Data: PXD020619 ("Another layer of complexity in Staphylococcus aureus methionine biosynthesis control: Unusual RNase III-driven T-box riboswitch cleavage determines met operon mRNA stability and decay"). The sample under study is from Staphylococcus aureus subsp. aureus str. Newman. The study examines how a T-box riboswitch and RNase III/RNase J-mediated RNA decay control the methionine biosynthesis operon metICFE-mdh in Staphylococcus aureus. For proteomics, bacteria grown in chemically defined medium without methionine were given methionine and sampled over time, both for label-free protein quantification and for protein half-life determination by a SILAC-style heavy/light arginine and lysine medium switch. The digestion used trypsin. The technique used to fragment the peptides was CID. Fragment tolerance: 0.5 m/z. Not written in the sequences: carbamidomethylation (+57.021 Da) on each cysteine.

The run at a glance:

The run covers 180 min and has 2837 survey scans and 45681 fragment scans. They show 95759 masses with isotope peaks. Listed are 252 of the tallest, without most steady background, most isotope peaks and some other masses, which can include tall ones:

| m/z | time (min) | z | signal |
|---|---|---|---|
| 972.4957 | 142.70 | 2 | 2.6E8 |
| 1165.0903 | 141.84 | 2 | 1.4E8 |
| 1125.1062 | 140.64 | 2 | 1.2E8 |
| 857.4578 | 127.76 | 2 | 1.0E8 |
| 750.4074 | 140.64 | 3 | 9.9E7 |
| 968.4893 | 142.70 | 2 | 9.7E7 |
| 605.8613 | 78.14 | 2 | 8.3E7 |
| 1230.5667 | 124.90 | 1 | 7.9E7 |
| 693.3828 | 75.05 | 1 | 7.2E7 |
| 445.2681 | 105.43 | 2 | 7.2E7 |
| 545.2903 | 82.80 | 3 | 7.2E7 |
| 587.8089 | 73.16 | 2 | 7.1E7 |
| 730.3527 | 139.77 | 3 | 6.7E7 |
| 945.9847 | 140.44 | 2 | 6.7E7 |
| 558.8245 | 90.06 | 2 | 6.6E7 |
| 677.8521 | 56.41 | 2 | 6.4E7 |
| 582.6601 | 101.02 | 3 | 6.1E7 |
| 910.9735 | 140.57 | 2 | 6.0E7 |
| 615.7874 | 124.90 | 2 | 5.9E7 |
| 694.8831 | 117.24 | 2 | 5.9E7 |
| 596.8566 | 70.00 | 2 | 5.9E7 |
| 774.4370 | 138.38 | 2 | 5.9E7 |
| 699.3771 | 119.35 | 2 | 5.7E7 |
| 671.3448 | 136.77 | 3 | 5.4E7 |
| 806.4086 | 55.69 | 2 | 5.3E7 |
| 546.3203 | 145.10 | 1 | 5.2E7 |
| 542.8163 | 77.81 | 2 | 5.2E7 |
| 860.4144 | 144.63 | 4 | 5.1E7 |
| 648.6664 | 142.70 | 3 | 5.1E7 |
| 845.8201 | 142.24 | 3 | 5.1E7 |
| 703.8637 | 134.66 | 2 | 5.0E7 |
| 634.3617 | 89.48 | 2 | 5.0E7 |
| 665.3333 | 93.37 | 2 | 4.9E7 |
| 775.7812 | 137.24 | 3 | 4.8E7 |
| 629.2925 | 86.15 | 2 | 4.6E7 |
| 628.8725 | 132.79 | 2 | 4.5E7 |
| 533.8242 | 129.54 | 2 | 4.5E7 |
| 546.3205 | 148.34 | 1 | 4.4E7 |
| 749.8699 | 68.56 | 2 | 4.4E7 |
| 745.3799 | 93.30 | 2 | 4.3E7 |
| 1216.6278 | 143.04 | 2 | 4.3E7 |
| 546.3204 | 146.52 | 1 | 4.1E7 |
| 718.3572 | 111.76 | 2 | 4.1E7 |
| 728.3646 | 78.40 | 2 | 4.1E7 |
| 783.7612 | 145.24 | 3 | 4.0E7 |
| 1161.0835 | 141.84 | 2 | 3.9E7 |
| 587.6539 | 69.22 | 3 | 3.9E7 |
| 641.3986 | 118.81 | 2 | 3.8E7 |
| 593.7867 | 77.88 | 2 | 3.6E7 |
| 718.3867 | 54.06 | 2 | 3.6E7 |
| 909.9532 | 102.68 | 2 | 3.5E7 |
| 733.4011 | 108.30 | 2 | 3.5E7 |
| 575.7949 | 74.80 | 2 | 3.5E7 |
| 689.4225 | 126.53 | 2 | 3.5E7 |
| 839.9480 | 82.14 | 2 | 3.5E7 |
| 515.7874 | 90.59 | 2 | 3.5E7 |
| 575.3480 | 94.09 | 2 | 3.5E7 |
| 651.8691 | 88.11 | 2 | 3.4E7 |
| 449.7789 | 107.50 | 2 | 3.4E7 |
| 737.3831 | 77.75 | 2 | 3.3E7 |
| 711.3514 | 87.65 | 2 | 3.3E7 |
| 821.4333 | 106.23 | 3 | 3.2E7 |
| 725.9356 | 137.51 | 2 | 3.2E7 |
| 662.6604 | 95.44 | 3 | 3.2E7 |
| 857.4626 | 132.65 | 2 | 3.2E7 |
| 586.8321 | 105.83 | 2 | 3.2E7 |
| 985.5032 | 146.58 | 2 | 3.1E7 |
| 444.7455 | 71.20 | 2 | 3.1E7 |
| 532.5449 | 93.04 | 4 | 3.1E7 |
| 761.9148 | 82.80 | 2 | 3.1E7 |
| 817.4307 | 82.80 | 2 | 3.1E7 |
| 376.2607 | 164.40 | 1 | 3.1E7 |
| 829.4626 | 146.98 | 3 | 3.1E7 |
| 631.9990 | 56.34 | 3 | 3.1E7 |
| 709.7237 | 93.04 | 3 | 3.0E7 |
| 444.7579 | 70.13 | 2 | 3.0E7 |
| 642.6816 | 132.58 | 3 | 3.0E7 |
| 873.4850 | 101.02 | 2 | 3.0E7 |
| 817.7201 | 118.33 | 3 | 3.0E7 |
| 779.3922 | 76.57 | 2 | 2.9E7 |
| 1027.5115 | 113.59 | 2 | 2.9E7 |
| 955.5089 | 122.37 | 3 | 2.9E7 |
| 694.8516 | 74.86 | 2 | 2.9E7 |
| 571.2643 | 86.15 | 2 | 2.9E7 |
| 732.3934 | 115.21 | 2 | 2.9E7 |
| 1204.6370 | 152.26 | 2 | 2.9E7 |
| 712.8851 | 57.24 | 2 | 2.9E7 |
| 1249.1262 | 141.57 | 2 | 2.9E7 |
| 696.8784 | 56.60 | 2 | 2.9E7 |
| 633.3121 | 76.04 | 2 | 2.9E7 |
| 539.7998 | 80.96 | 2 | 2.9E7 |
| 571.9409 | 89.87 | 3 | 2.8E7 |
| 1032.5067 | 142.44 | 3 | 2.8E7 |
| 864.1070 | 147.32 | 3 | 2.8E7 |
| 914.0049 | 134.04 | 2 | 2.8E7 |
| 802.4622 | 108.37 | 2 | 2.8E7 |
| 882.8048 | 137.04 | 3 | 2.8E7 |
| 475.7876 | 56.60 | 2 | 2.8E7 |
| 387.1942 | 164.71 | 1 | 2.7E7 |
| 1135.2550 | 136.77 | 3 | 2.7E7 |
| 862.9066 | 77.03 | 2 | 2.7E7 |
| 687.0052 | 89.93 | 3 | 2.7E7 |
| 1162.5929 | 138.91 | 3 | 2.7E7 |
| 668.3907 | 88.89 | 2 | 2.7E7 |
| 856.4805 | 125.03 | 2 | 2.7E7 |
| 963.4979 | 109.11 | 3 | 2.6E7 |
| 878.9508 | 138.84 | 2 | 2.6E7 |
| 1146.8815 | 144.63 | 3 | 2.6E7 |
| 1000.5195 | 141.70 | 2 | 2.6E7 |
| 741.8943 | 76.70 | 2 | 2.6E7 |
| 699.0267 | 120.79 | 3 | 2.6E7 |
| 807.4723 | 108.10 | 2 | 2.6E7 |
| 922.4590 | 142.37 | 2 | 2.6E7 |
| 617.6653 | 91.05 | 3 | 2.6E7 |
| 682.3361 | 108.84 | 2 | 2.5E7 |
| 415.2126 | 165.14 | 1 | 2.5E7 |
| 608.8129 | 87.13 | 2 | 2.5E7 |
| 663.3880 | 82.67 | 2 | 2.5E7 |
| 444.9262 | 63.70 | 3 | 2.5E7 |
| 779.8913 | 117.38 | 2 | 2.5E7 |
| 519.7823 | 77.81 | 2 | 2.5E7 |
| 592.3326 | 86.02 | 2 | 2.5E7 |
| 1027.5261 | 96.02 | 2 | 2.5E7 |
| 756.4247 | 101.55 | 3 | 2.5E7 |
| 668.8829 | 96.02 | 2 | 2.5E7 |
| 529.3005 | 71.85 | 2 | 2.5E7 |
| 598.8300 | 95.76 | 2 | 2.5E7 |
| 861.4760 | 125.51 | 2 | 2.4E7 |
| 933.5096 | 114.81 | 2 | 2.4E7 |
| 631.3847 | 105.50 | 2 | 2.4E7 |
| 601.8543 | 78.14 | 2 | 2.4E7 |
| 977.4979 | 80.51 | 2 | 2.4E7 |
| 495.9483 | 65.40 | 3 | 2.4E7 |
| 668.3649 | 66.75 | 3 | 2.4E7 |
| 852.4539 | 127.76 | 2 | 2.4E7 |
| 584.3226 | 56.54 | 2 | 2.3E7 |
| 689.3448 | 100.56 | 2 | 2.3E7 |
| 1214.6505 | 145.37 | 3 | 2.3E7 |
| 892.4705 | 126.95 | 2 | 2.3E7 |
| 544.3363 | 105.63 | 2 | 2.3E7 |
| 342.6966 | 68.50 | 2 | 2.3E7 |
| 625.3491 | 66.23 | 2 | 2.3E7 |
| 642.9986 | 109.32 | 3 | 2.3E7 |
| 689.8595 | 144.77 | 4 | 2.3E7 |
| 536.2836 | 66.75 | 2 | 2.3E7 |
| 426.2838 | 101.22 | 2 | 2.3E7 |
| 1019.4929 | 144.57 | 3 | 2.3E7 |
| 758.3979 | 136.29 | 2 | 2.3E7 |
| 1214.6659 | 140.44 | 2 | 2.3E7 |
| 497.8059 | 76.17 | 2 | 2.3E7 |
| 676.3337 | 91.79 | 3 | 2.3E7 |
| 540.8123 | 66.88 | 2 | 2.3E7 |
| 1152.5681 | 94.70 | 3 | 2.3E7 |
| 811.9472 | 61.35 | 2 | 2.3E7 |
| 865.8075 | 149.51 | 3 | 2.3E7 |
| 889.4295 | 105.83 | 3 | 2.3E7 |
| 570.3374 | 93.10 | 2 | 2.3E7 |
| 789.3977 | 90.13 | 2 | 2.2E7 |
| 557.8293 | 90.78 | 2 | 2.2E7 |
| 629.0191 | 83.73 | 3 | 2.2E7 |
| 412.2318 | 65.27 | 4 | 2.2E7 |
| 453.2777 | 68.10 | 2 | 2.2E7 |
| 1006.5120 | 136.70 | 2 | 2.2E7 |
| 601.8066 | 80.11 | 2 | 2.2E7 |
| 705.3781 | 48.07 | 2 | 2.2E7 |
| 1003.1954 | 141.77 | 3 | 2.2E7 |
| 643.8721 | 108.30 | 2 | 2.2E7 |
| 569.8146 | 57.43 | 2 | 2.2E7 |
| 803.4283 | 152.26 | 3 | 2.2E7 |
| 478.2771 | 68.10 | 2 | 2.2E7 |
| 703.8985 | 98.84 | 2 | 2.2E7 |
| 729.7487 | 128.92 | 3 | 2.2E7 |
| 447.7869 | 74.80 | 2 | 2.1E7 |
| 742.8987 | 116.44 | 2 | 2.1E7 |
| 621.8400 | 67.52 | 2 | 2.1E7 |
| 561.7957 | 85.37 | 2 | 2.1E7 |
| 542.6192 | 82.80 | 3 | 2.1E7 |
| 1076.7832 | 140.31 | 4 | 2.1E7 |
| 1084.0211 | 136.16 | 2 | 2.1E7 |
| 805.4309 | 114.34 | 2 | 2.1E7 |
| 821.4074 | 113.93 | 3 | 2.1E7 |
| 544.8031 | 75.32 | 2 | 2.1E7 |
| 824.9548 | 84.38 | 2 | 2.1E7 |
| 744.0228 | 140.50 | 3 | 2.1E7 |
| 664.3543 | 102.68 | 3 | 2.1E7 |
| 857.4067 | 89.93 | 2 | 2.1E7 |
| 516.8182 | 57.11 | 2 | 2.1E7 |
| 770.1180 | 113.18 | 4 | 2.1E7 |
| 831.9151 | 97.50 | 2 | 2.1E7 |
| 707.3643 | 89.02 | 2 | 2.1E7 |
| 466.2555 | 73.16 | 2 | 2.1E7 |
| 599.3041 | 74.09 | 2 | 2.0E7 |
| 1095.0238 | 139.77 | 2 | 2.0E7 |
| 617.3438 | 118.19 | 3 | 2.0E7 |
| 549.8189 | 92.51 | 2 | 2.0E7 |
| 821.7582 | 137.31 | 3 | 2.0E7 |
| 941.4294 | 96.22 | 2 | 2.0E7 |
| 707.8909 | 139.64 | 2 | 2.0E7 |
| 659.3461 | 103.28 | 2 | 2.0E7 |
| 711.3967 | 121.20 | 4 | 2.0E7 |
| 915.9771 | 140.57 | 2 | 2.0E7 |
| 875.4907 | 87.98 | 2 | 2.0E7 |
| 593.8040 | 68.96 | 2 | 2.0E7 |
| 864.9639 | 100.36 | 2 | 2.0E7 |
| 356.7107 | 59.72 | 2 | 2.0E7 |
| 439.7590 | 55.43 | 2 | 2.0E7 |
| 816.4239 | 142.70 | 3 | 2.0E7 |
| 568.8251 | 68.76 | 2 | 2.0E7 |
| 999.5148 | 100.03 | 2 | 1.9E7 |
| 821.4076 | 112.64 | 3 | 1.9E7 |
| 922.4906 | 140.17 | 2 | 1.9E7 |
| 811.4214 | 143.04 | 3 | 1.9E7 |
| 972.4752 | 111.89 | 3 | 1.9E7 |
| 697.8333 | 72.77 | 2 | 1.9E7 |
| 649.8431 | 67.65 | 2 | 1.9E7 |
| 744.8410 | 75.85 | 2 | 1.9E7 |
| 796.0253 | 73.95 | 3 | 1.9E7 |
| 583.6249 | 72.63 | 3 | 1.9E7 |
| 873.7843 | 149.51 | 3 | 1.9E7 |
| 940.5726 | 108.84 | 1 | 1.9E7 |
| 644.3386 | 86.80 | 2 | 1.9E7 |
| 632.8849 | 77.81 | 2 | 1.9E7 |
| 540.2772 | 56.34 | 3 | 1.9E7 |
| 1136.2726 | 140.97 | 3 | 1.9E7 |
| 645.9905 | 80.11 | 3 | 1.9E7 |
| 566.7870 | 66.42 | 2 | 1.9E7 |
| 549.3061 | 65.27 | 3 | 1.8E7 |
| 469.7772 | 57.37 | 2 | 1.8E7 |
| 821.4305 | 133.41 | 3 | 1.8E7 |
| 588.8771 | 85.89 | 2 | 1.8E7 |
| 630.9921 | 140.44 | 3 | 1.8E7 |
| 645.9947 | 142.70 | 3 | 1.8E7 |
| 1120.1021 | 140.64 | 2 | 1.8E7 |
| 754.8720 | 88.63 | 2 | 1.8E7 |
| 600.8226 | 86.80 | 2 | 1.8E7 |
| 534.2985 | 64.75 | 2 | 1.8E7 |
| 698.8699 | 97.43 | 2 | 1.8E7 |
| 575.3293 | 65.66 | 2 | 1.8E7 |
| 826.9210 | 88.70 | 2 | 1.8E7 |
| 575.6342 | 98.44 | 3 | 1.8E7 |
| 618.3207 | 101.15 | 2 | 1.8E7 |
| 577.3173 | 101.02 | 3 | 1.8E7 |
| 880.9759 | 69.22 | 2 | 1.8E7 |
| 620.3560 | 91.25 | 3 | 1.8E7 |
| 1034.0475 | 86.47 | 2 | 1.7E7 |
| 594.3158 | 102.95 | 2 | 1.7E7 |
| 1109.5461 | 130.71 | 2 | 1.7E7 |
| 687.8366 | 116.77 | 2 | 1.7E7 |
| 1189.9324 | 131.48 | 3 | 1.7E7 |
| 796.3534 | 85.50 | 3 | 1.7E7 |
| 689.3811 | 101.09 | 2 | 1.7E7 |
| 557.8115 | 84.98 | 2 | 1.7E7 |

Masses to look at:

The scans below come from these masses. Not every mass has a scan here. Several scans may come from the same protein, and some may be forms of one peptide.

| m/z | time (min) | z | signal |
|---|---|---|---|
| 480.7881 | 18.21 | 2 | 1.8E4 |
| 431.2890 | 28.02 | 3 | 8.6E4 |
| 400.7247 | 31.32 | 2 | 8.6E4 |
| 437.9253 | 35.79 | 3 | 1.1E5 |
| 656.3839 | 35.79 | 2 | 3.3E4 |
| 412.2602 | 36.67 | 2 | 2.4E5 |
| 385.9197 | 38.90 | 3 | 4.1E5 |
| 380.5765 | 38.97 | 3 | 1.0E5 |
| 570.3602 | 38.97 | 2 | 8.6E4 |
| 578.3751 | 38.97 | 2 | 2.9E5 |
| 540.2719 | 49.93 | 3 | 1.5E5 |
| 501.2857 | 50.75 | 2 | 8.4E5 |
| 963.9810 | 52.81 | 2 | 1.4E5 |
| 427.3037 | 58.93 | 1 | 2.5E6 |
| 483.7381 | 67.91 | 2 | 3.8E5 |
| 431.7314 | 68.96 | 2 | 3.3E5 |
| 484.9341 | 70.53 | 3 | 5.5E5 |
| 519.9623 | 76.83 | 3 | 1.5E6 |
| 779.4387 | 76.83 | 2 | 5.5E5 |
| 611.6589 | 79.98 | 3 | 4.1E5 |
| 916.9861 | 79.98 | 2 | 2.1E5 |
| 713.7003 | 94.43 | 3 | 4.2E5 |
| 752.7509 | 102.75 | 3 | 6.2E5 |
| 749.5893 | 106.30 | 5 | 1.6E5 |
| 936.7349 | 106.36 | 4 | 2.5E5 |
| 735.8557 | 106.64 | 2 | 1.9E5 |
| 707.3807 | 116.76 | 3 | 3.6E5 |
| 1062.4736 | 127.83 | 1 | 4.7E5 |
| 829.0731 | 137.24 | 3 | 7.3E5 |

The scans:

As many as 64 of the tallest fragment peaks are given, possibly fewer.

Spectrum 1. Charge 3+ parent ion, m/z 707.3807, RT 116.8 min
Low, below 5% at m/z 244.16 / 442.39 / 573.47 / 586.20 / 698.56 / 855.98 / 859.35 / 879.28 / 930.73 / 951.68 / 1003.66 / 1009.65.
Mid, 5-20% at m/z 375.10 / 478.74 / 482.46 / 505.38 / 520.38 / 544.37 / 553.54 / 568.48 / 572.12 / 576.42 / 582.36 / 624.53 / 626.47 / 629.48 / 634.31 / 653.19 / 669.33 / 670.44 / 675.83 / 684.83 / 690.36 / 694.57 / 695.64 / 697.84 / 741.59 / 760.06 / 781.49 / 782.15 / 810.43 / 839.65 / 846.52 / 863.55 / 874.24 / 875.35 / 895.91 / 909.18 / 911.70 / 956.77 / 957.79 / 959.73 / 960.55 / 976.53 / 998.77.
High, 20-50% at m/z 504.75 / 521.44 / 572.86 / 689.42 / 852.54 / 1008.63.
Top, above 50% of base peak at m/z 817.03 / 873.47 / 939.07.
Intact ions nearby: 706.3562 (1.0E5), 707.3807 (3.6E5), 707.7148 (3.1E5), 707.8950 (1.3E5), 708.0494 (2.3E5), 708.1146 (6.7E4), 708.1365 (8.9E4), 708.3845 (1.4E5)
Proposed sequence: NEMINNFIK(+8.01)PGLADLAVSR(+10.01) - 99%
Protein: Methionine--tRNA ligase (metG, P67578)
Labelled peaks:
- b(2)+, 244.16
- b(3)+, 375.10
- y(4)+, 442.39
- y(10)++, 504.75
- y(11)++, 572.86
- y(12)++, 629.48
- y(6)+, 670.44
- y(7)+, 741.59
- y(14)++, 760.06
- y(15)++, 817.03
- b(7)+, 863.55
- y(16)++, 873.47
- y(9)+, 911.70
- y(17)++, 939.07
- b(18)-H2O++, 959.73
- b(8)+, 976.53
- y(18)++, 1003.66
- y(10)+, 1008.63
- y(10)+ 13C, 1009.65

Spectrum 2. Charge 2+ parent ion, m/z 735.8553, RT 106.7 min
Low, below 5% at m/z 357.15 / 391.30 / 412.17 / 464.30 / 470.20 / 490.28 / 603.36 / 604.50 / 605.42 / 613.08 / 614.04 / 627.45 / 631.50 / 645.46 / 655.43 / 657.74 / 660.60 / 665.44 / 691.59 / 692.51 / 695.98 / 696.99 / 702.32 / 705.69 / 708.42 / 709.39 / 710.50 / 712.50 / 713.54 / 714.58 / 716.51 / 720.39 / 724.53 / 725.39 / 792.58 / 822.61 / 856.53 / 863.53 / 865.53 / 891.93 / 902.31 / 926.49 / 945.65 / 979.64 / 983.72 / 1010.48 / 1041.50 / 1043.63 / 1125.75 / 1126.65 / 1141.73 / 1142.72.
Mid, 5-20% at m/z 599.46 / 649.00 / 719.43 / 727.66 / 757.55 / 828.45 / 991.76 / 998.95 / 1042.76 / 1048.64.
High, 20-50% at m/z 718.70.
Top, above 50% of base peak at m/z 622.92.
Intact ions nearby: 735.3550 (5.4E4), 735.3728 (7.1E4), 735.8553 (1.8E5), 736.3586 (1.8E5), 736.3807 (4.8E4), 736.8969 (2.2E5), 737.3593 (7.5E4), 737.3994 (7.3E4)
Proposed sequence: DNTVDDVIELSDK(+8.01) - 70% / other - 30%
Protein: Uncharacterized protein (NWMN_1398, A0A0H3KCU1), if the peptide is right
Labelled peaks:
- b(4)-H2O+, 412.17
- y(4)+, 470.20
- y(5)+, 599.46
- y(6)+, 712.50
- y(8)+, 926.49
- y(9)+, 1041.50

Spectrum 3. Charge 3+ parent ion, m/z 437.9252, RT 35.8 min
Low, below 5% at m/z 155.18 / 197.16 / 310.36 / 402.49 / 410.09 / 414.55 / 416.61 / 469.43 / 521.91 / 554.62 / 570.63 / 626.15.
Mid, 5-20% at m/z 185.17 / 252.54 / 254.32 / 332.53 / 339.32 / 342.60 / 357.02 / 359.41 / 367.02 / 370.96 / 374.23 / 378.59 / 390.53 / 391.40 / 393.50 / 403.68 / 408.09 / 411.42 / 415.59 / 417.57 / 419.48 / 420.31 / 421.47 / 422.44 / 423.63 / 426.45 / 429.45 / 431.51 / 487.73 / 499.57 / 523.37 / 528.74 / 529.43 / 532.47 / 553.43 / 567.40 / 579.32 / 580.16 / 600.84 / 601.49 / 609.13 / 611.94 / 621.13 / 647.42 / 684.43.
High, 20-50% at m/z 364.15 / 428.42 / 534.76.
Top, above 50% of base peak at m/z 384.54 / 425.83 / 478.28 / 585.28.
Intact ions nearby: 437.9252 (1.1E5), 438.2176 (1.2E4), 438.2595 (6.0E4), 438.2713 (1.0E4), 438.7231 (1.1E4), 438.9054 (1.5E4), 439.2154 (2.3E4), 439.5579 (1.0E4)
Proposed sequence: AATIIDAEHVK(+8.01)K(+8.01) - 98%
Protein: Methionine--tRNA ligase (metG, P67578)
Labelled peaks:
- y(1)+, 155.18
- b(4)-H2O+, 339.32
- y(6)++, 364.15
- y(3)+ or y(10)+++, 390.53
- y(8)++, 478.28
- y(9)++, 534.76
- b(6)+ or y(10)++, 585.28
- y(11)-H2O++, 611.94

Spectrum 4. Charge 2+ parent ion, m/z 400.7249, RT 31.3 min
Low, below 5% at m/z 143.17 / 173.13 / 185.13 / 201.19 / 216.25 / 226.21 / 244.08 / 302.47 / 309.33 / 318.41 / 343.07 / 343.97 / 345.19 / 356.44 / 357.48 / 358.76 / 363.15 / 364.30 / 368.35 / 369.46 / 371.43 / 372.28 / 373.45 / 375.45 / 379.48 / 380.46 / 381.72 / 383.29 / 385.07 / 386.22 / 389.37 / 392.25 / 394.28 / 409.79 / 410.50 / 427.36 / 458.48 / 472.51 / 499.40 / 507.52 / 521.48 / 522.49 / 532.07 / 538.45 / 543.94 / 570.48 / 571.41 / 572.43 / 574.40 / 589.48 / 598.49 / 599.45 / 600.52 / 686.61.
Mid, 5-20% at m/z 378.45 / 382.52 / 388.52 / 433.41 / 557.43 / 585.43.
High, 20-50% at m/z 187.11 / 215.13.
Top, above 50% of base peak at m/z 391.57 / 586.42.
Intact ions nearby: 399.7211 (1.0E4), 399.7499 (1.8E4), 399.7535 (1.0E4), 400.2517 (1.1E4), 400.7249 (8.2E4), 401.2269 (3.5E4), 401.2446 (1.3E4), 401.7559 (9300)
Proposed sequence: TISMVNK(+8.01) - 75% / other - 25%
Protein: Methionine--tRNA ligase (metG, P67578), if the peptide is right
Labelled peaks:
- a(2)+, 187.11
- b(2)+, 215.13
- y(3)+, 368.35
- prec-H2O++, 391.57
- b(4)+, 433.41
- y(4)+, 499.40
- y(5)+, 586.42

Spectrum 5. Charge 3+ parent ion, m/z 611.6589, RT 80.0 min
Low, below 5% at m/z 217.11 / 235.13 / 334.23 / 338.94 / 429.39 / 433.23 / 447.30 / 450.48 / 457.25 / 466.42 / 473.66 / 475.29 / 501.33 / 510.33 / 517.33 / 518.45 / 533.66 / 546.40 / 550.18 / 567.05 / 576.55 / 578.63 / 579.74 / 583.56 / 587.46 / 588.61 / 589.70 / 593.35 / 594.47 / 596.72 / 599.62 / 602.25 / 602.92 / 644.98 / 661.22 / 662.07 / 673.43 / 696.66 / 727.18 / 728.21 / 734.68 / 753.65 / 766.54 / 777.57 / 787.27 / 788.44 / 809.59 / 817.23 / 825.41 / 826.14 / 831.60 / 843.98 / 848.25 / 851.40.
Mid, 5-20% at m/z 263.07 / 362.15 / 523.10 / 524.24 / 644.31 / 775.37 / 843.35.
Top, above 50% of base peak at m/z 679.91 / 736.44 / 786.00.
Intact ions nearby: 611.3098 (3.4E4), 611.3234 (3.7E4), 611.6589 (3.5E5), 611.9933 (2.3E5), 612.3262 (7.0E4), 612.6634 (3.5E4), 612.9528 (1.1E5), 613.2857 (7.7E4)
Proposed sequence: FDVIANQVGINPDR(+10.01)EK(+8.01) - 99%
Protein: Amino acid ABC transporter, amino acid-binding protein (NWMN_2313, A0A0H3KAB2)
Labelled peaks:
- a(2)+, 235.13
- b(2)+, 263.07
- a(3)+, 334.23
- b(3)+, 362.15
- b(4)+, 475.29
- y(11)++ or y(5)-H2O+, 644.31
- y(12)++, 679.91
- y(13)++, 736.44
- b(14)++, 775.37
- y(14)++, 786.00
- y(15)++, 843.35

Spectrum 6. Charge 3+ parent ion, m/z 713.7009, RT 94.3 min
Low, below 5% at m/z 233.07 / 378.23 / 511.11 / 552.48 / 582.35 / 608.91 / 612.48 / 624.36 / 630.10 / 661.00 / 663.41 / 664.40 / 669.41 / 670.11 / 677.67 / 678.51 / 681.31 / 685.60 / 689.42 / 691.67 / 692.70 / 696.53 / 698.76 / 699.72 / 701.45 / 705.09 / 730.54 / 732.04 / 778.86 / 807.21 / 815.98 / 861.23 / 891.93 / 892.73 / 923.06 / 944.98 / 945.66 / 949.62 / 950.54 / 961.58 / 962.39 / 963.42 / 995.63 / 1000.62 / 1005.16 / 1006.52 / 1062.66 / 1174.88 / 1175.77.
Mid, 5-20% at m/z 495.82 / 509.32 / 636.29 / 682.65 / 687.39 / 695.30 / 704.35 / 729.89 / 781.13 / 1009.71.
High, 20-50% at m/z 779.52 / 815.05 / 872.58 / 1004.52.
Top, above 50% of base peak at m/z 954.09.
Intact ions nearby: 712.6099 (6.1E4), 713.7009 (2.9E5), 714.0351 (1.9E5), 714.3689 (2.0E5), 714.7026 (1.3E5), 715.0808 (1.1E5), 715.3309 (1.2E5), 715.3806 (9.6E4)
Proposed sequence: MTYDAVNQIITEK(+8.01)DPNIR(+10.01) - 99%
Protein: Ribonuclease R (rnr, A0A0H3KBL1)
Labelled peaks:
- b(2)+, 233.07
- b(3)-H2O+, 378.23
- y(4)+, 509.32
- b(4)+, 511.11
- y(9)++, 552.48
- y(10)++, 608.91
- y(5)+, 624.36
- y(16)+++, 636.29
- b(6)+, 681.31
- y(12)++, 729.89
- y(13)++, 779.52
- y(14)++, 815.05
- y(15)++, 872.58
- y(16)++, 954.09
- y(17)++, 1004.52

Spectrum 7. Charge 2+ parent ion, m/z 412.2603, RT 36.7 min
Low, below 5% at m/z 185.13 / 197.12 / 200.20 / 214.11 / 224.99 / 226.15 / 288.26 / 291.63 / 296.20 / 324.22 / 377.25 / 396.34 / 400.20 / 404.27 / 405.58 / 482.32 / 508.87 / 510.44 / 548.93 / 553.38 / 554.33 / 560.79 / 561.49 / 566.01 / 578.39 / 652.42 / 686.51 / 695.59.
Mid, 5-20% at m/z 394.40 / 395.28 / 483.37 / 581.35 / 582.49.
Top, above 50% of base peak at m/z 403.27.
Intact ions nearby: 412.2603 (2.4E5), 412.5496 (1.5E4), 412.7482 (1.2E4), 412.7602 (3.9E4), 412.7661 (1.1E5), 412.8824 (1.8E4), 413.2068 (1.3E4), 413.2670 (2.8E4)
Proposed sequence: QIVSGIAK(+8.01) - 99%
Protein: Methionine--tRNA ligase (metG, P67578)
Labelled peaks:
- y(2)+, 226.15
- b(3)-NH3+, 324.22
- prec-H2O++, 403.27
- y(5)+, 483.37
- b(6)-NH3+, 581.35
- y(6)+, 582.49

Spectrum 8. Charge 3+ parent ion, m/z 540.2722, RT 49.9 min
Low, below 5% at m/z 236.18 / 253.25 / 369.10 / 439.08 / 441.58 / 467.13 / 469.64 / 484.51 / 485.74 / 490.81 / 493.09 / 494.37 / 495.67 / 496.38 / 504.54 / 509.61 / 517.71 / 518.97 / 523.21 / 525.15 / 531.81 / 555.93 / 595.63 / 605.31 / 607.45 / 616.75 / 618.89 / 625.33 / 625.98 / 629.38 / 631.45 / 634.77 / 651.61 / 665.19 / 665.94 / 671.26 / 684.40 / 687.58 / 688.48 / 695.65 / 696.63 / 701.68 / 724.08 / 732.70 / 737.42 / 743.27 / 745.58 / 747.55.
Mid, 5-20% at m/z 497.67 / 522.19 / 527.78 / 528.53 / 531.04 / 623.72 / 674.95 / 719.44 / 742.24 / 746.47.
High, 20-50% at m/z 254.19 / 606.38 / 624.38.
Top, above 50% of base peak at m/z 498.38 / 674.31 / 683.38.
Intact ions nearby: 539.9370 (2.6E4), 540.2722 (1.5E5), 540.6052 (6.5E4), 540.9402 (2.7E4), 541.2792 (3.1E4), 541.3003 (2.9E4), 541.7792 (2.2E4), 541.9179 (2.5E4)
Proposed sequence: ENEK(+8.01)DIK(+8.01)DFDDVK(+8.01) - 99%
Protein: Amino acid ABC transporter, amino acid-binding protein (NWMN_2313, A0A0H3KAB2)
Labelled peaks:
- y(2)+, 254.19
- y(12)+++, 497.67
- y(8)++, 498.38
- b(5)-H2O+, 606.38
- b(5)-H2O+ 13C, 607.45
- b(5)+, 624.38
- b(5)+ 13C, 625.33
- y(5)+, 631.45
- b(11)-H2O++, 674.31
- b(11)++, 683.38
- b(6)+, 737.42
- y(6)+, 746.47
- y(6)+ 13C, 747.55

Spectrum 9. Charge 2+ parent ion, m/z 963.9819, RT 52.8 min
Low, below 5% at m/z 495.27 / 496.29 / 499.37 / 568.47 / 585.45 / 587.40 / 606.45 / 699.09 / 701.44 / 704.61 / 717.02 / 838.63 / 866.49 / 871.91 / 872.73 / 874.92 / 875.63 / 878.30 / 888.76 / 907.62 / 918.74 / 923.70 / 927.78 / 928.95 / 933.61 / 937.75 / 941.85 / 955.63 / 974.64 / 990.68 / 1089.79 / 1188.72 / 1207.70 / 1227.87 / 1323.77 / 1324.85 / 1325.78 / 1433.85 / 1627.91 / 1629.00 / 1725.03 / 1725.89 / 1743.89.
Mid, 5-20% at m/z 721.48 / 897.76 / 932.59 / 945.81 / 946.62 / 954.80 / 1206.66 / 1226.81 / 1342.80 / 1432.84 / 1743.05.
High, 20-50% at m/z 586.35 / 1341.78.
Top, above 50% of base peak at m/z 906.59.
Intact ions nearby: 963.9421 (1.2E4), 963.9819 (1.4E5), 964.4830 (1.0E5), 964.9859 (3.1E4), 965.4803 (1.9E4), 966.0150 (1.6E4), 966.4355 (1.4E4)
Proposed sequence: unknown

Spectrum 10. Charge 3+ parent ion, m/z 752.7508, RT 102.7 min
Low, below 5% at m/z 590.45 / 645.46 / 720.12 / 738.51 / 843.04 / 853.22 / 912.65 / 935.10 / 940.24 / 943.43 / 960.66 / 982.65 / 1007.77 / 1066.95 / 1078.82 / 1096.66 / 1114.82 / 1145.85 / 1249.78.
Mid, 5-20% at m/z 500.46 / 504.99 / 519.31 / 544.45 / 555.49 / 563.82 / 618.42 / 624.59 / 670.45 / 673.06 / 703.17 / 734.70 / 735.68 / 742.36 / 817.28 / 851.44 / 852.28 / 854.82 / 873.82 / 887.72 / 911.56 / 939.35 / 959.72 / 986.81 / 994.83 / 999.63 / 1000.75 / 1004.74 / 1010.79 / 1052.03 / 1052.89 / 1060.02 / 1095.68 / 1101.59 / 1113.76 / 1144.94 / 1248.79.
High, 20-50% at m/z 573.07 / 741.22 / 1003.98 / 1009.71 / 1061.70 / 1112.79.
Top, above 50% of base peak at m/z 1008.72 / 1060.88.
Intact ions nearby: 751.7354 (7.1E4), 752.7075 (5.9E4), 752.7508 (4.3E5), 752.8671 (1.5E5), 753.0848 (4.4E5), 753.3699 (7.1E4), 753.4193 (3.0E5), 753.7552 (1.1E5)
Against scan 1, the neutral mass is about 136.11 Da heavier. Recurring here: that scan's y(9)+, y(10)+, y(10)++, y(11)++, y(15)++, y(16)++, y(17)++ and y(18)++. Moved by the same mass: that scan's b(7)+ to 999.63 (b(8)+ here), b(8)+ to 1112.79 (b(9)+ here).
Proposed sequence: K(+8.01)NEMINNFIK(+8.01)PGLADLAVSR(+10.01) - 99%
Protein: Methionine--tRNA ligase (metG, P67578)
Labelled peaks:
- y(10)++, 504.99
- y(5)+, 555.49
- y(11)++, 573.07
- b(5)+, 624.59
- y(6)+, 670.45
- y(13)++, 703.17
- b(6)+, 738.51
- y(15)++, 817.28
- b(15)++, 851.44
- y(8)+, 854.82
- y(16)++, 873.82
- y(9)+, 911.56
- y(9)+ 13C, 912.65
- y(17)++, 939.35
- b(8)-NH3+, 982.65
- y(18)-H2O++, 994.83
- b(8)+, 999.63
- b(8)+ 13C, 1000.75
- y(18)++, 1003.98
- y(10)+, 1008.72
- y(10)+ 13C, 1009.71
- y(19)++, 1060.88
- b(9)-NH3+, 1095.68
- b(9)-NH3+ 13C, 1096.66
- b(9)+, 1112.79
- b(9)+ 13C, 1113.76
- y(11)+, 1144.94
- y(11)+ 13C, 1145.85
- b(10)+, 1248.79
- b(10)+ 13C, 1249.78

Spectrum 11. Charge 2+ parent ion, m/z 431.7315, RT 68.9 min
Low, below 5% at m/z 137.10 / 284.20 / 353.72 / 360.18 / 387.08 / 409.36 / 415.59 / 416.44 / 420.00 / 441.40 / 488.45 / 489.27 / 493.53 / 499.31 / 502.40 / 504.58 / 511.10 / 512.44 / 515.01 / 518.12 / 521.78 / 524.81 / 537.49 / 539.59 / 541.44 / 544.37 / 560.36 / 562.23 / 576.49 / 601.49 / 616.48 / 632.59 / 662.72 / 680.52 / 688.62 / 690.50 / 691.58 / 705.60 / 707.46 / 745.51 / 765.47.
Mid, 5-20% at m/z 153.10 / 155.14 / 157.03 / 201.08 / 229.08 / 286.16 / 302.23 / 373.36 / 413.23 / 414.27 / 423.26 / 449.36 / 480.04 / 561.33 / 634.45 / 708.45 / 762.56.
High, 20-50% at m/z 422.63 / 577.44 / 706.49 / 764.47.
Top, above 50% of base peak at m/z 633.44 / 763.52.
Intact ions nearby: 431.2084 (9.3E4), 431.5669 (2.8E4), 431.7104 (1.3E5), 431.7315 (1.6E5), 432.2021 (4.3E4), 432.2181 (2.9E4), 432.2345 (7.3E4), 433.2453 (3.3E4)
Proposed sequence: VGEQFFK(+8.01) - 99%
Protein: Uncharacterized protein (NWMN_1398, A0A0H3KCU1)
Labelled peaks:
- y(1)+, 155.14
- y(2)-H2O+, 284.20
- b(3)+, 286.16
- y(2)+, 302.23
- b(4)+, 414.27
- prec-H2O++, 422.63
- y(3)+, 449.36
- b(5)-NH3+, 544.37
- y(4)-NH3+, 560.36
- b(5)+, 561.33
- b(5)+ 13C, 562.23
- y(4)+, 577.44
- y(5)+, 706.49
- y(5)+ 13C, 707.46
- b(6)+, 708.45
- y(6)-H2O+, 745.51
- y(6)+, 763.52
- y(6)+ 13C, 764.47

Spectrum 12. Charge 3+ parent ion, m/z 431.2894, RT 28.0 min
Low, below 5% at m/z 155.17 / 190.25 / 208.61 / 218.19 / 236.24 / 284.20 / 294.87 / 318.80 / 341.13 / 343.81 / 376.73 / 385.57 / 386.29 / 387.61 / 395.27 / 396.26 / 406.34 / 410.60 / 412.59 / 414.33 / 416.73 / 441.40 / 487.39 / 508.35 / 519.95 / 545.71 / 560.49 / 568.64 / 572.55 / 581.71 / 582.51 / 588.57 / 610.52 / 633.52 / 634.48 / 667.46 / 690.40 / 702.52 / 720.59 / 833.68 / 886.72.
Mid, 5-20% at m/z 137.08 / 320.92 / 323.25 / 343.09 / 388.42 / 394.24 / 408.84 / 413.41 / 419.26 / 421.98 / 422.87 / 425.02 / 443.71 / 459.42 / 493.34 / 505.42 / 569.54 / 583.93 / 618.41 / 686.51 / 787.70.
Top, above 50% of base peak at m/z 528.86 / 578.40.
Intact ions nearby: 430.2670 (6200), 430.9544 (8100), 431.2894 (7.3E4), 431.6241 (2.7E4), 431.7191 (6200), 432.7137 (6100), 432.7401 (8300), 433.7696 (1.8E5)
Proposed sequence: K(+8.01)VAVVTNLK(+8.01)PAK(+8.01) - 99%
Protein: Methionine--tRNA ligase (metG, P67578)
Labelled peaks:
- y(1)-H2O+, 137.08
- y(1)+, 155.17
- b(2)-H2O+, 218.19
- b(2)+, 236.24
- y(3)+, 323.25
- y(6)++, 343.81
- y(7)++, 394.24
- b(4)+, 406.34
- y(4)-H2O+, 441.40
- y(8)++, 443.71
- y(4)+, 459.42
- b(5)-H2O+, 487.39
- y(9)++, 493.34
- b(5)+, 505.42
- y(10)++, 528.86
- b(11)++ or y(11)-H2O++, 569.54
- y(5)+, 572.55
- y(11)++, 578.40
- y(6)+, 686.51
- b(7)-H2O+, 702.52
- b(7)+, 720.59
- b(8)+, 833.68

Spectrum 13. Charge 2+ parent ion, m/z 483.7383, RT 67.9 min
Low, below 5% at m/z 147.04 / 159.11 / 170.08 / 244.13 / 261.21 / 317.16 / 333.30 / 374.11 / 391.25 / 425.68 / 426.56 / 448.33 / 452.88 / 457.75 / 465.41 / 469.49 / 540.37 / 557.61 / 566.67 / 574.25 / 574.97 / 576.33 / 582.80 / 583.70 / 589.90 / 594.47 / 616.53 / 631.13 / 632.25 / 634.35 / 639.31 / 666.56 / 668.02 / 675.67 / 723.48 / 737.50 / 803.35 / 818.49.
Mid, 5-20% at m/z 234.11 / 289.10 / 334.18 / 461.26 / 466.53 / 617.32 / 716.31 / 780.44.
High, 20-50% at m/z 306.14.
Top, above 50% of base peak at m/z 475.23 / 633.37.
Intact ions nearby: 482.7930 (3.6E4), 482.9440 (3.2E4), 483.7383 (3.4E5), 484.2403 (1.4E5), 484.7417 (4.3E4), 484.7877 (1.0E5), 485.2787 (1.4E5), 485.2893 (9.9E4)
Proposed sequence: WFGQDVSK - 99%
Protein: Amino acid ABC transporter, amino acid-binding protein (NWMN_2313, A0A0H3KAB2)
Labelled peaks:
- y(2)+, 234.11
- y(5)++, 289.10
- a(2)+, 306.14
- y(3)+, 333.30
- b(2)+, 334.18
- y(5)+, 576.33
- b(5)-NH3+, 617.32
- y(6)+, 633.37
- b(5)+, 634.35
- b(6)-NH3+, 716.31
- y(7)+, 780.44
- b(7)-NH3+, 803.35

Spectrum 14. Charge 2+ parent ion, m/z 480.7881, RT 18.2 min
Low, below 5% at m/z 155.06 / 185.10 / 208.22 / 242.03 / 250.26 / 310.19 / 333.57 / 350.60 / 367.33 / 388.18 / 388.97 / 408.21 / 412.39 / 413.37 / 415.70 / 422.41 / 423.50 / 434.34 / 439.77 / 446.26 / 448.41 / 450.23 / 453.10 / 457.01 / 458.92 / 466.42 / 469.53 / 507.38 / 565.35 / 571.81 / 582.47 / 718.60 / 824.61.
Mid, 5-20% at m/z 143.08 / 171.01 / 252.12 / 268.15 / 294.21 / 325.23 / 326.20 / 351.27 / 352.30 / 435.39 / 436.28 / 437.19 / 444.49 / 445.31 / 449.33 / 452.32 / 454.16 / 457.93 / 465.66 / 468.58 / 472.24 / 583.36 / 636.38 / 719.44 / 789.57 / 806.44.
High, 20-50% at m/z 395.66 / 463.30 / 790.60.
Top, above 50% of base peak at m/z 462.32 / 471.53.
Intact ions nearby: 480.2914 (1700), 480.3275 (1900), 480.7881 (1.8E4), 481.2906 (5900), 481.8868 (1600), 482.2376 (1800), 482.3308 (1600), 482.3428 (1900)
Proposed sequence: AVAK(+8.01)EEGLK(+8.01) - 99%
Protein: Amino acid ABC transporter, amino acid-binding protein (NWMN_2313, A0A0H3KAB2)
Labelled peaks:
- a(2)+, 143.08
- y(1)+, 155.06
- y(2)-H2O+, 250.26
- y(2)+, 268.15
- y(3)+, 325.23
- y(6)-H2O++, 351.27
- y(7)++, 395.66
- y(8)++, 445.31
- prec-H2O++, 471.53
- b(5)+, 507.38
- y(5)-H2O+, 565.35
- y(5)+, 583.36
- b(6)+, 636.38
- y(6)+, 719.44
- b(8)-NH3+, 789.57
- y(7)+, 790.60
- b(8)+, 806.44

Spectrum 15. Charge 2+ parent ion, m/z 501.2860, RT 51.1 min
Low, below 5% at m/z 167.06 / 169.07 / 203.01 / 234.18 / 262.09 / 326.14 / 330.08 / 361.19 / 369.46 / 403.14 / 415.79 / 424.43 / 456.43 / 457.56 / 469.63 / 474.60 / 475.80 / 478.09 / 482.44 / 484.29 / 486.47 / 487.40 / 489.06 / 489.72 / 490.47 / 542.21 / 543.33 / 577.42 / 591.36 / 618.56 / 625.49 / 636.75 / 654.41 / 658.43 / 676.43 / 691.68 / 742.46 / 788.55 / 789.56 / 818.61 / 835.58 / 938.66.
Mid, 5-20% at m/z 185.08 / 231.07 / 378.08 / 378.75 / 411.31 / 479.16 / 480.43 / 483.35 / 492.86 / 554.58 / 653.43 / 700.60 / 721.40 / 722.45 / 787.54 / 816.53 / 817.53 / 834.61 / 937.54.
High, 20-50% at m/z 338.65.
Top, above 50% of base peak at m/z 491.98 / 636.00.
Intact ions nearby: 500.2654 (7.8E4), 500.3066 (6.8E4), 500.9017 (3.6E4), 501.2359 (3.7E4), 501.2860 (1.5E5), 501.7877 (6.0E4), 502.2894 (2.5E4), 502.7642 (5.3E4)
Proposed sequence: R(+10.01)LDVPPER(+10.01) - 95%
Protein: Uncharacterized protein (QU38_02060, A0AA40JPP3)
Labelled peaks:
- y(1)+, 185.08
- y(3)+, 411.31
- prec-H2O++, 491.98
- b(5)+, 591.36
- a(7)+, 789.56
- b(7)+, 817.53
- b(7)+ 13C, 818.61

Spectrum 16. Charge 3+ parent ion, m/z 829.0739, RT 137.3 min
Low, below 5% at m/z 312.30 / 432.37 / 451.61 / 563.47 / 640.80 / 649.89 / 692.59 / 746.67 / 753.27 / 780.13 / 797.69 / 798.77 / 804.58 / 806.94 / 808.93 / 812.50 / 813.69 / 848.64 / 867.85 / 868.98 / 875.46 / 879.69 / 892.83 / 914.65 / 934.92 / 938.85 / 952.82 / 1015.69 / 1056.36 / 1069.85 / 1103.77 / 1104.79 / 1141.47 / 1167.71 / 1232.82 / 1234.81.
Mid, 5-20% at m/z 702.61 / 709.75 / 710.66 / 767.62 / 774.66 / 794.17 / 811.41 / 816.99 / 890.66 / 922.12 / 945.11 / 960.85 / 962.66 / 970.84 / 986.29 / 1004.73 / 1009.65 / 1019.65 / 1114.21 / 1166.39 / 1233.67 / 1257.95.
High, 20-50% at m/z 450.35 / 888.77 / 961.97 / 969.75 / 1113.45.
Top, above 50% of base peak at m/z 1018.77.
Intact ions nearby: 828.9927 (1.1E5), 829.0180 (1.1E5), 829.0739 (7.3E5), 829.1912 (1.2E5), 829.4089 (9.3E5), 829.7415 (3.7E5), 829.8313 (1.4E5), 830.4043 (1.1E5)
Proposed sequence: GFAFLR(+10.01)PEDEDMEDIFIPPTK(+8.01) - 90%
Protein: Ribonuclease R (rnr, A0A0H3KBL1)
Labelled peaks:
- y(4)+, 450.35
- y(5)+, 563.47
- y(6)-H2O+, 692.59
- b(6)+, 702.61
- b(12)++, 709.75
- y(6)+, 710.66
- b(13)++, 774.66
- b(15)++, 888.77
- y(8)+, 938.85
- b(16)++, 961.97
- b(17)++, 1018.77
- y(19)++, 1141.47
- b(20)++, 1166.39

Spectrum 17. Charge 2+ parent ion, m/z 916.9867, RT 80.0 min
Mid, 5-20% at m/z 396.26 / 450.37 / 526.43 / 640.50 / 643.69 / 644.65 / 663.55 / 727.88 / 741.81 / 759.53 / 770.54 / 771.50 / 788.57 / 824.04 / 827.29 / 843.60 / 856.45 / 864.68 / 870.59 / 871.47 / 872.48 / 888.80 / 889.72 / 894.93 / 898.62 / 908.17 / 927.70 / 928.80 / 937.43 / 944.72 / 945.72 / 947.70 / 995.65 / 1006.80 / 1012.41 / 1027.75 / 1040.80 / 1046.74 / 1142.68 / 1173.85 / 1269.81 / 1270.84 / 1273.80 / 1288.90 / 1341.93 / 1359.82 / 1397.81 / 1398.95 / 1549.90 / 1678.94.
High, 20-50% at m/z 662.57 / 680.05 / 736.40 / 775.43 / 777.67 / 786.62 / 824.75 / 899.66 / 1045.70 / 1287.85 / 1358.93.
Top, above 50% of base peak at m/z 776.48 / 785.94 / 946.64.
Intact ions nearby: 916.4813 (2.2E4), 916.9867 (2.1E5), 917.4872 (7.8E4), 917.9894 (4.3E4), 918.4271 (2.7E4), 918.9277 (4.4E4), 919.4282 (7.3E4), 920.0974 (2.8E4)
Same neutral mass as scan 5, at another charge and at about the same time. Shared peaks include scan 5's b(14)++, y(12)++, y(14)++ and y(15)++.
Proposed sequence: FDVIANQVGINPDR(+10.01)EK(+8.01) - 99%
Protein: Amino acid ABC transporter, amino acid-binding protein (NWMN_2313, A0A0H3KAB2)
Labelled peaks:
- y(3)+, 450.37
- y(11)++, 644.65
- y(5)+, 662.57
- y(5)+ 13C, 663.55
- y(12)++, 680.05
- y(6)-NH3+, 759.53
- b(7)-H2O+, 770.54
- b(7)-NH3+, 771.50
- b(14)++, 775.43
- y(6)+, 776.48
- y(6)+ 13C, 777.67
- y(14)++, 785.94
- b(7)+, 788.57
- y(15)++, 843.60
- b(8)-NH3+, 870.59
- y(7)+, 889.72
- prec-H2O++, 908.17
- b(9)-NH3+, 927.70
- y(8)-H2O+, 928.80
- b(9)+, 944.72
- y(8)+, 946.64
- y(8)+ 13C, 947.70
- y(9)-H2O+, 1027.75
- b(10)-NH3+, 1040.80
- y(9)+, 1045.70
- y(9)+ 13C, 1046.74
- y(10)+, 1173.85
- y(11)-H2O+, 1269.81
- y(11)-NH3+, 1270.84
- y(11)+, 1287.85
- y(11)+ 13C, 1288.90
- y(12)+, 1358.93
- y(12)+ 13C, 1359.82
- b(14)+, 1549.90
- b(15)+, 1678.94

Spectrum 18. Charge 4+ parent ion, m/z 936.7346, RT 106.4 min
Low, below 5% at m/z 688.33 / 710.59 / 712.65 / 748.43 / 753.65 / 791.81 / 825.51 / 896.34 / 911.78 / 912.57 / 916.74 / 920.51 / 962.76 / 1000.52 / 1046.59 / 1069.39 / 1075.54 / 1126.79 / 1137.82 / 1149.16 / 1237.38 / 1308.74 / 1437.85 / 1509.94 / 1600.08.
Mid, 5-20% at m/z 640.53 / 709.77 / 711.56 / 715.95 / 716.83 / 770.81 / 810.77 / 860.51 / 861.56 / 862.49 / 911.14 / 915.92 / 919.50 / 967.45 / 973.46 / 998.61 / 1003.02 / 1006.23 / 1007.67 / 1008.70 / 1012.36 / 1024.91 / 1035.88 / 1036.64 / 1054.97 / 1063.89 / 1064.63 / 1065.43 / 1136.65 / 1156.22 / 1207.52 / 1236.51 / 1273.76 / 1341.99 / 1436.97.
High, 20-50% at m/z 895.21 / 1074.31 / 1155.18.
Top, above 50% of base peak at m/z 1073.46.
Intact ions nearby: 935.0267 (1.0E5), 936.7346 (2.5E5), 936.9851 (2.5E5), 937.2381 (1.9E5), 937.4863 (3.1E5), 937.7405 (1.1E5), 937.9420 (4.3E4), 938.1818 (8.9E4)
Proposed sequence: AK(+8.01)ETFYITTPIYYPSGNLHIGHAYSTVAGDVIAR(+10.01) - 99%
Protein: Methionine--tRNA ligase (metG, P67578)
Labelled peaks:
- y(6)+, 640.53
- y(7)+, 711.56
- y(7)+ 13C, 712.65
- y(21)+++, 715.95
- b(6)+, 748.43
- b(7)+, 861.56
- b(7)+ 13C, 862.49
- y(9)+, 911.78
- b(8)+, 962.76
- y(10)+, 998.61
- y(20)++, 1024.91
- y(21)++, 1073.46
- y(31)+++, 1136.65
- y(23)++, 1236.51
- b(11)+, 1273.76
- b(12)+, 1436.97
- b(12)+ 13C, 1437.85
- b(13)+, 1600.08

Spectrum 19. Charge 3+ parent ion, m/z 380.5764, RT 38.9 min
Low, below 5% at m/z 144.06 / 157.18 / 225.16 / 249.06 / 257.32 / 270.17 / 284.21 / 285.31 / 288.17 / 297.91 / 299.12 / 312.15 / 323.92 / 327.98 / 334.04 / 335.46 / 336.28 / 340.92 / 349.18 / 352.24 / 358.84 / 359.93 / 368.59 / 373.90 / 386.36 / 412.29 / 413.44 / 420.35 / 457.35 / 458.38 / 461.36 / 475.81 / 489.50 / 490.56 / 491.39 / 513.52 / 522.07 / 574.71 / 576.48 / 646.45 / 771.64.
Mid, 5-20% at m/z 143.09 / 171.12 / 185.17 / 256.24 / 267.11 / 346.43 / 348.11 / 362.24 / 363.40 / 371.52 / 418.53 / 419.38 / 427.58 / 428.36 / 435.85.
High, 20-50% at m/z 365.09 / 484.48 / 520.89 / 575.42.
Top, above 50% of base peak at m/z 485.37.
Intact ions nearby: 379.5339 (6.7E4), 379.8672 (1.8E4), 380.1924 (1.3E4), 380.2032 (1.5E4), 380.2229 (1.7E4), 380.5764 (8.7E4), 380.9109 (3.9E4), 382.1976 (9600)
Proposed sequence: VAVVTNLKPAK - 99%
Protein: Methionine--tRNA ligase (metG, P67578)
Labelled peaks:
- a(2)+, 143.09
- b(2)+, 171.12
- y(8)++, 435.85
- y(9)++, 485.37
- y(10)++, 520.89

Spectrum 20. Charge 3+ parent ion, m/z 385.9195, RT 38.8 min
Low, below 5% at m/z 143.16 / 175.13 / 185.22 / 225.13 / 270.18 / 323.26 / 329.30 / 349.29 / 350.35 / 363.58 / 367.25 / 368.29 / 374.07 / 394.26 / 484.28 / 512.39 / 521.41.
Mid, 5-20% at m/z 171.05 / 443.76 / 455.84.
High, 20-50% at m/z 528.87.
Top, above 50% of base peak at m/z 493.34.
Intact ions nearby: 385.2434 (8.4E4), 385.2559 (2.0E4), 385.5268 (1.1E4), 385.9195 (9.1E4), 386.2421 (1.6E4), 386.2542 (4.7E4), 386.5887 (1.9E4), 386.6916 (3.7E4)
Compared with scan 19, the neutral mass is about 16.03 Da heavier. Shared peaks include that scan's b(2)+. Shifted by that mass, divided by the ion's charge: scan 19's y(8)++ to 443.76, y(9)++ to 493.34, y(10)++ to 528.87.
Proposed sequence: VAVVTNLK(+8.01)PAK(+8.01) - 99%
Protein: Methionine--tRNA ligase (metG, P67578)
Labelled peaks:
- a(2)+, 143.16
- b(2)+, 171.05
- y(9)+++, 329.30
- b(7)++, 349.29
- y(7)++, 394.26
- y(8)++, 443.76
- y(9)++, 493.34
- y(10)++, 528.87

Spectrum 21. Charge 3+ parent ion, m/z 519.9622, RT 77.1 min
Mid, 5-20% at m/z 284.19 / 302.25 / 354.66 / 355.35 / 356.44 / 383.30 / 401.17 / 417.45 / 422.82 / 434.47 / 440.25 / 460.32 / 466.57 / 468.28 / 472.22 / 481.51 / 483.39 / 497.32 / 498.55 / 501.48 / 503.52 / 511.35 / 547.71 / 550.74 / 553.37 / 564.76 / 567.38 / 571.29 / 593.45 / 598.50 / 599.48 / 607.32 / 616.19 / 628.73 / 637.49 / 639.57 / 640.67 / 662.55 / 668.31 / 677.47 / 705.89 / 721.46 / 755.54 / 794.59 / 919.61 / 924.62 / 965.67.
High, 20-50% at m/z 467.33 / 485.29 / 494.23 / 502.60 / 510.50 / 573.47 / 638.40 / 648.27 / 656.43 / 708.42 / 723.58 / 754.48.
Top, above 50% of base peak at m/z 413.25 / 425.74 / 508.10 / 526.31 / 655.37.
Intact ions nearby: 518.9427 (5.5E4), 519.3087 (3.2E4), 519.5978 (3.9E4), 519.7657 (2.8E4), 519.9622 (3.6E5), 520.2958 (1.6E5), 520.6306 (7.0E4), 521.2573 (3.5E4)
Proposed sequence: SK(+8.01)GNVVDPNILIDR(+10.01) - 99%
Protein: Methionine--tRNA ligase (metG, P67578)
Labelled peaks:
- b(7)++, 354.66
- y(3)+, 413.25
- y(7)++, 425.74
- b(9)++, 460.32
- y(8)++, 483.39
- b(5)+, 494.23
- y(4)+, 526.31
- b(11)++ or y(10)-H2O++, 573.47
- b(6)+, 593.45
- b(7)+, 708.42

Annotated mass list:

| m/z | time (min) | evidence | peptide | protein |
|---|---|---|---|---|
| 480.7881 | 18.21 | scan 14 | AVAK(+8.01)EEGLK(+8.01) | Amino acid ABC transporter, amino acid-binding protein (A0A0H3KAB2) |
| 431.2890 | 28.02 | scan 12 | K(+8.01)VAVVTNLK(+8.01)PAK(+8.01) | metG |
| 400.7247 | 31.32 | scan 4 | TISMVNK(+8.01) (uncertain) | metG, if the peptide is right |
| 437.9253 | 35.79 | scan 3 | AATIIDAEHVK(+8.01)K(+8.01) | metG |
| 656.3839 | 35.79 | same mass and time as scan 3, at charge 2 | AATIIDAEHVK(+8.01)K(+8.01) | metG |
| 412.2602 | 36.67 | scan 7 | QIVSGIAK(+8.01) | metG |
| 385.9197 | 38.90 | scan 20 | VAVVTNLK(+8.01)PAK(+8.01) | metG |
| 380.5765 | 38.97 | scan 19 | VAVVTNLKPAK | metG |
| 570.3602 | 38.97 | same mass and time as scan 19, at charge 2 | VAVVTNLKPAK | metG |
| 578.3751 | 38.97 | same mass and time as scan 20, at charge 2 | VAVVTNLK(+8.01)PAK(+8.01) | metG |
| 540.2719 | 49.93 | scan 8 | ENEK(+8.01)DIK(+8.01)DFDDVK(+8.01) | Amino acid ABC transporter, amino acid-binding protein (A0A0H3KAB2) |
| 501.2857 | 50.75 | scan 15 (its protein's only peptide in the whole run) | R(+10.01)LDVPPER(+10.01) | Uncharacterized protein (A0AA40JPP3) (rests on one peptide) |
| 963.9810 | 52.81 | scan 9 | no label | - |
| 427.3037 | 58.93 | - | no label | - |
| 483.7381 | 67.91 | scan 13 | WFGQDVSK | Amino acid ABC transporter, amino acid-binding protein (A0A0H3KAB2) |
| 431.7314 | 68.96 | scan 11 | VGEQFFK(+8.01) | Uncharacterized protein (A0A0H3KCU1) |
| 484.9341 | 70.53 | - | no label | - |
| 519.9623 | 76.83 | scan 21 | SK(+8.01)GNVVDPNILIDR(+10.01) | metG |
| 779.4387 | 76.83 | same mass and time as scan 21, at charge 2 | SK(+8.01)GNVVDPNILIDR(+10.01) | metG |
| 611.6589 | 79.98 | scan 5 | FDVIANQVGINPDR(+10.01)EK(+8.01) | Amino acid ABC transporter, amino acid-binding protein (A0A0H3KAB2) |
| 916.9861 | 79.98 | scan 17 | FDVIANQVGINPDR(+10.01)EK(+8.01) | Amino acid ABC transporter, amino acid-binding protein (A0A0H3KAB2) |
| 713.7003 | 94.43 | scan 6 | MTYDAVNQIITEK(+8.01)DPNIR(+10.01) | rnr |
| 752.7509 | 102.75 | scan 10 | K(+8.01)NEMINNFIK(+8.01)PGLADLAVSR(+10.01) | metG |
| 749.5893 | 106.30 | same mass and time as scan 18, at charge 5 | AK(+8.01)ETFYITTPIYYPSGNLHIGHAYSTVAGDVIAR(+10.01) | metG |
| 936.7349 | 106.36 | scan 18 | AK(+8.01)ETFYITTPIYYPSGNLHIGHAYSTVAGDVIAR(+10.01) | metG |
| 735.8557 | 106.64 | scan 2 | DNTVDDVIELSDK(+8.01) (uncertain) | Uncharacterized protein (A0A0H3KCU1), if the peptide is right |
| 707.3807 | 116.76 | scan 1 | NEMINNFIK(+8.01)PGLADLAVSR(+10.01) | metG |
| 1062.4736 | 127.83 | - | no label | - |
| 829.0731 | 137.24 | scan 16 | GFAFLR(+10.01)PEDEDMEDIFIPPTK(+8.01) | rnr |

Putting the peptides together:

- Scans 1, 3, 7, 10, 12, 18, 19, 20 and 21: 8 peptides of Methionine--tRNA ligase (metG, P67578). These scans cover residues 2-35, 198-217, 312-325, 565-576, 593-600 and 611-622 of its 657 residues. Scan 4 may belong here too.
- Scans 5, 8, 13, 14 and 17: 4 peptides of Amino acid ABC transporter, amino acid-binding protein (NWMN_2313, A0A0H3KAB2). These scans cover residues 65-73, 93-108, 127-139 and 250-257 of its 259 residues.
- Scans 6 and 16: 2 peptides of Ribonuclease R (rnr, A0A0H3KBL1). These scans cover residues 83-103 and 372-389 of its 790 residues.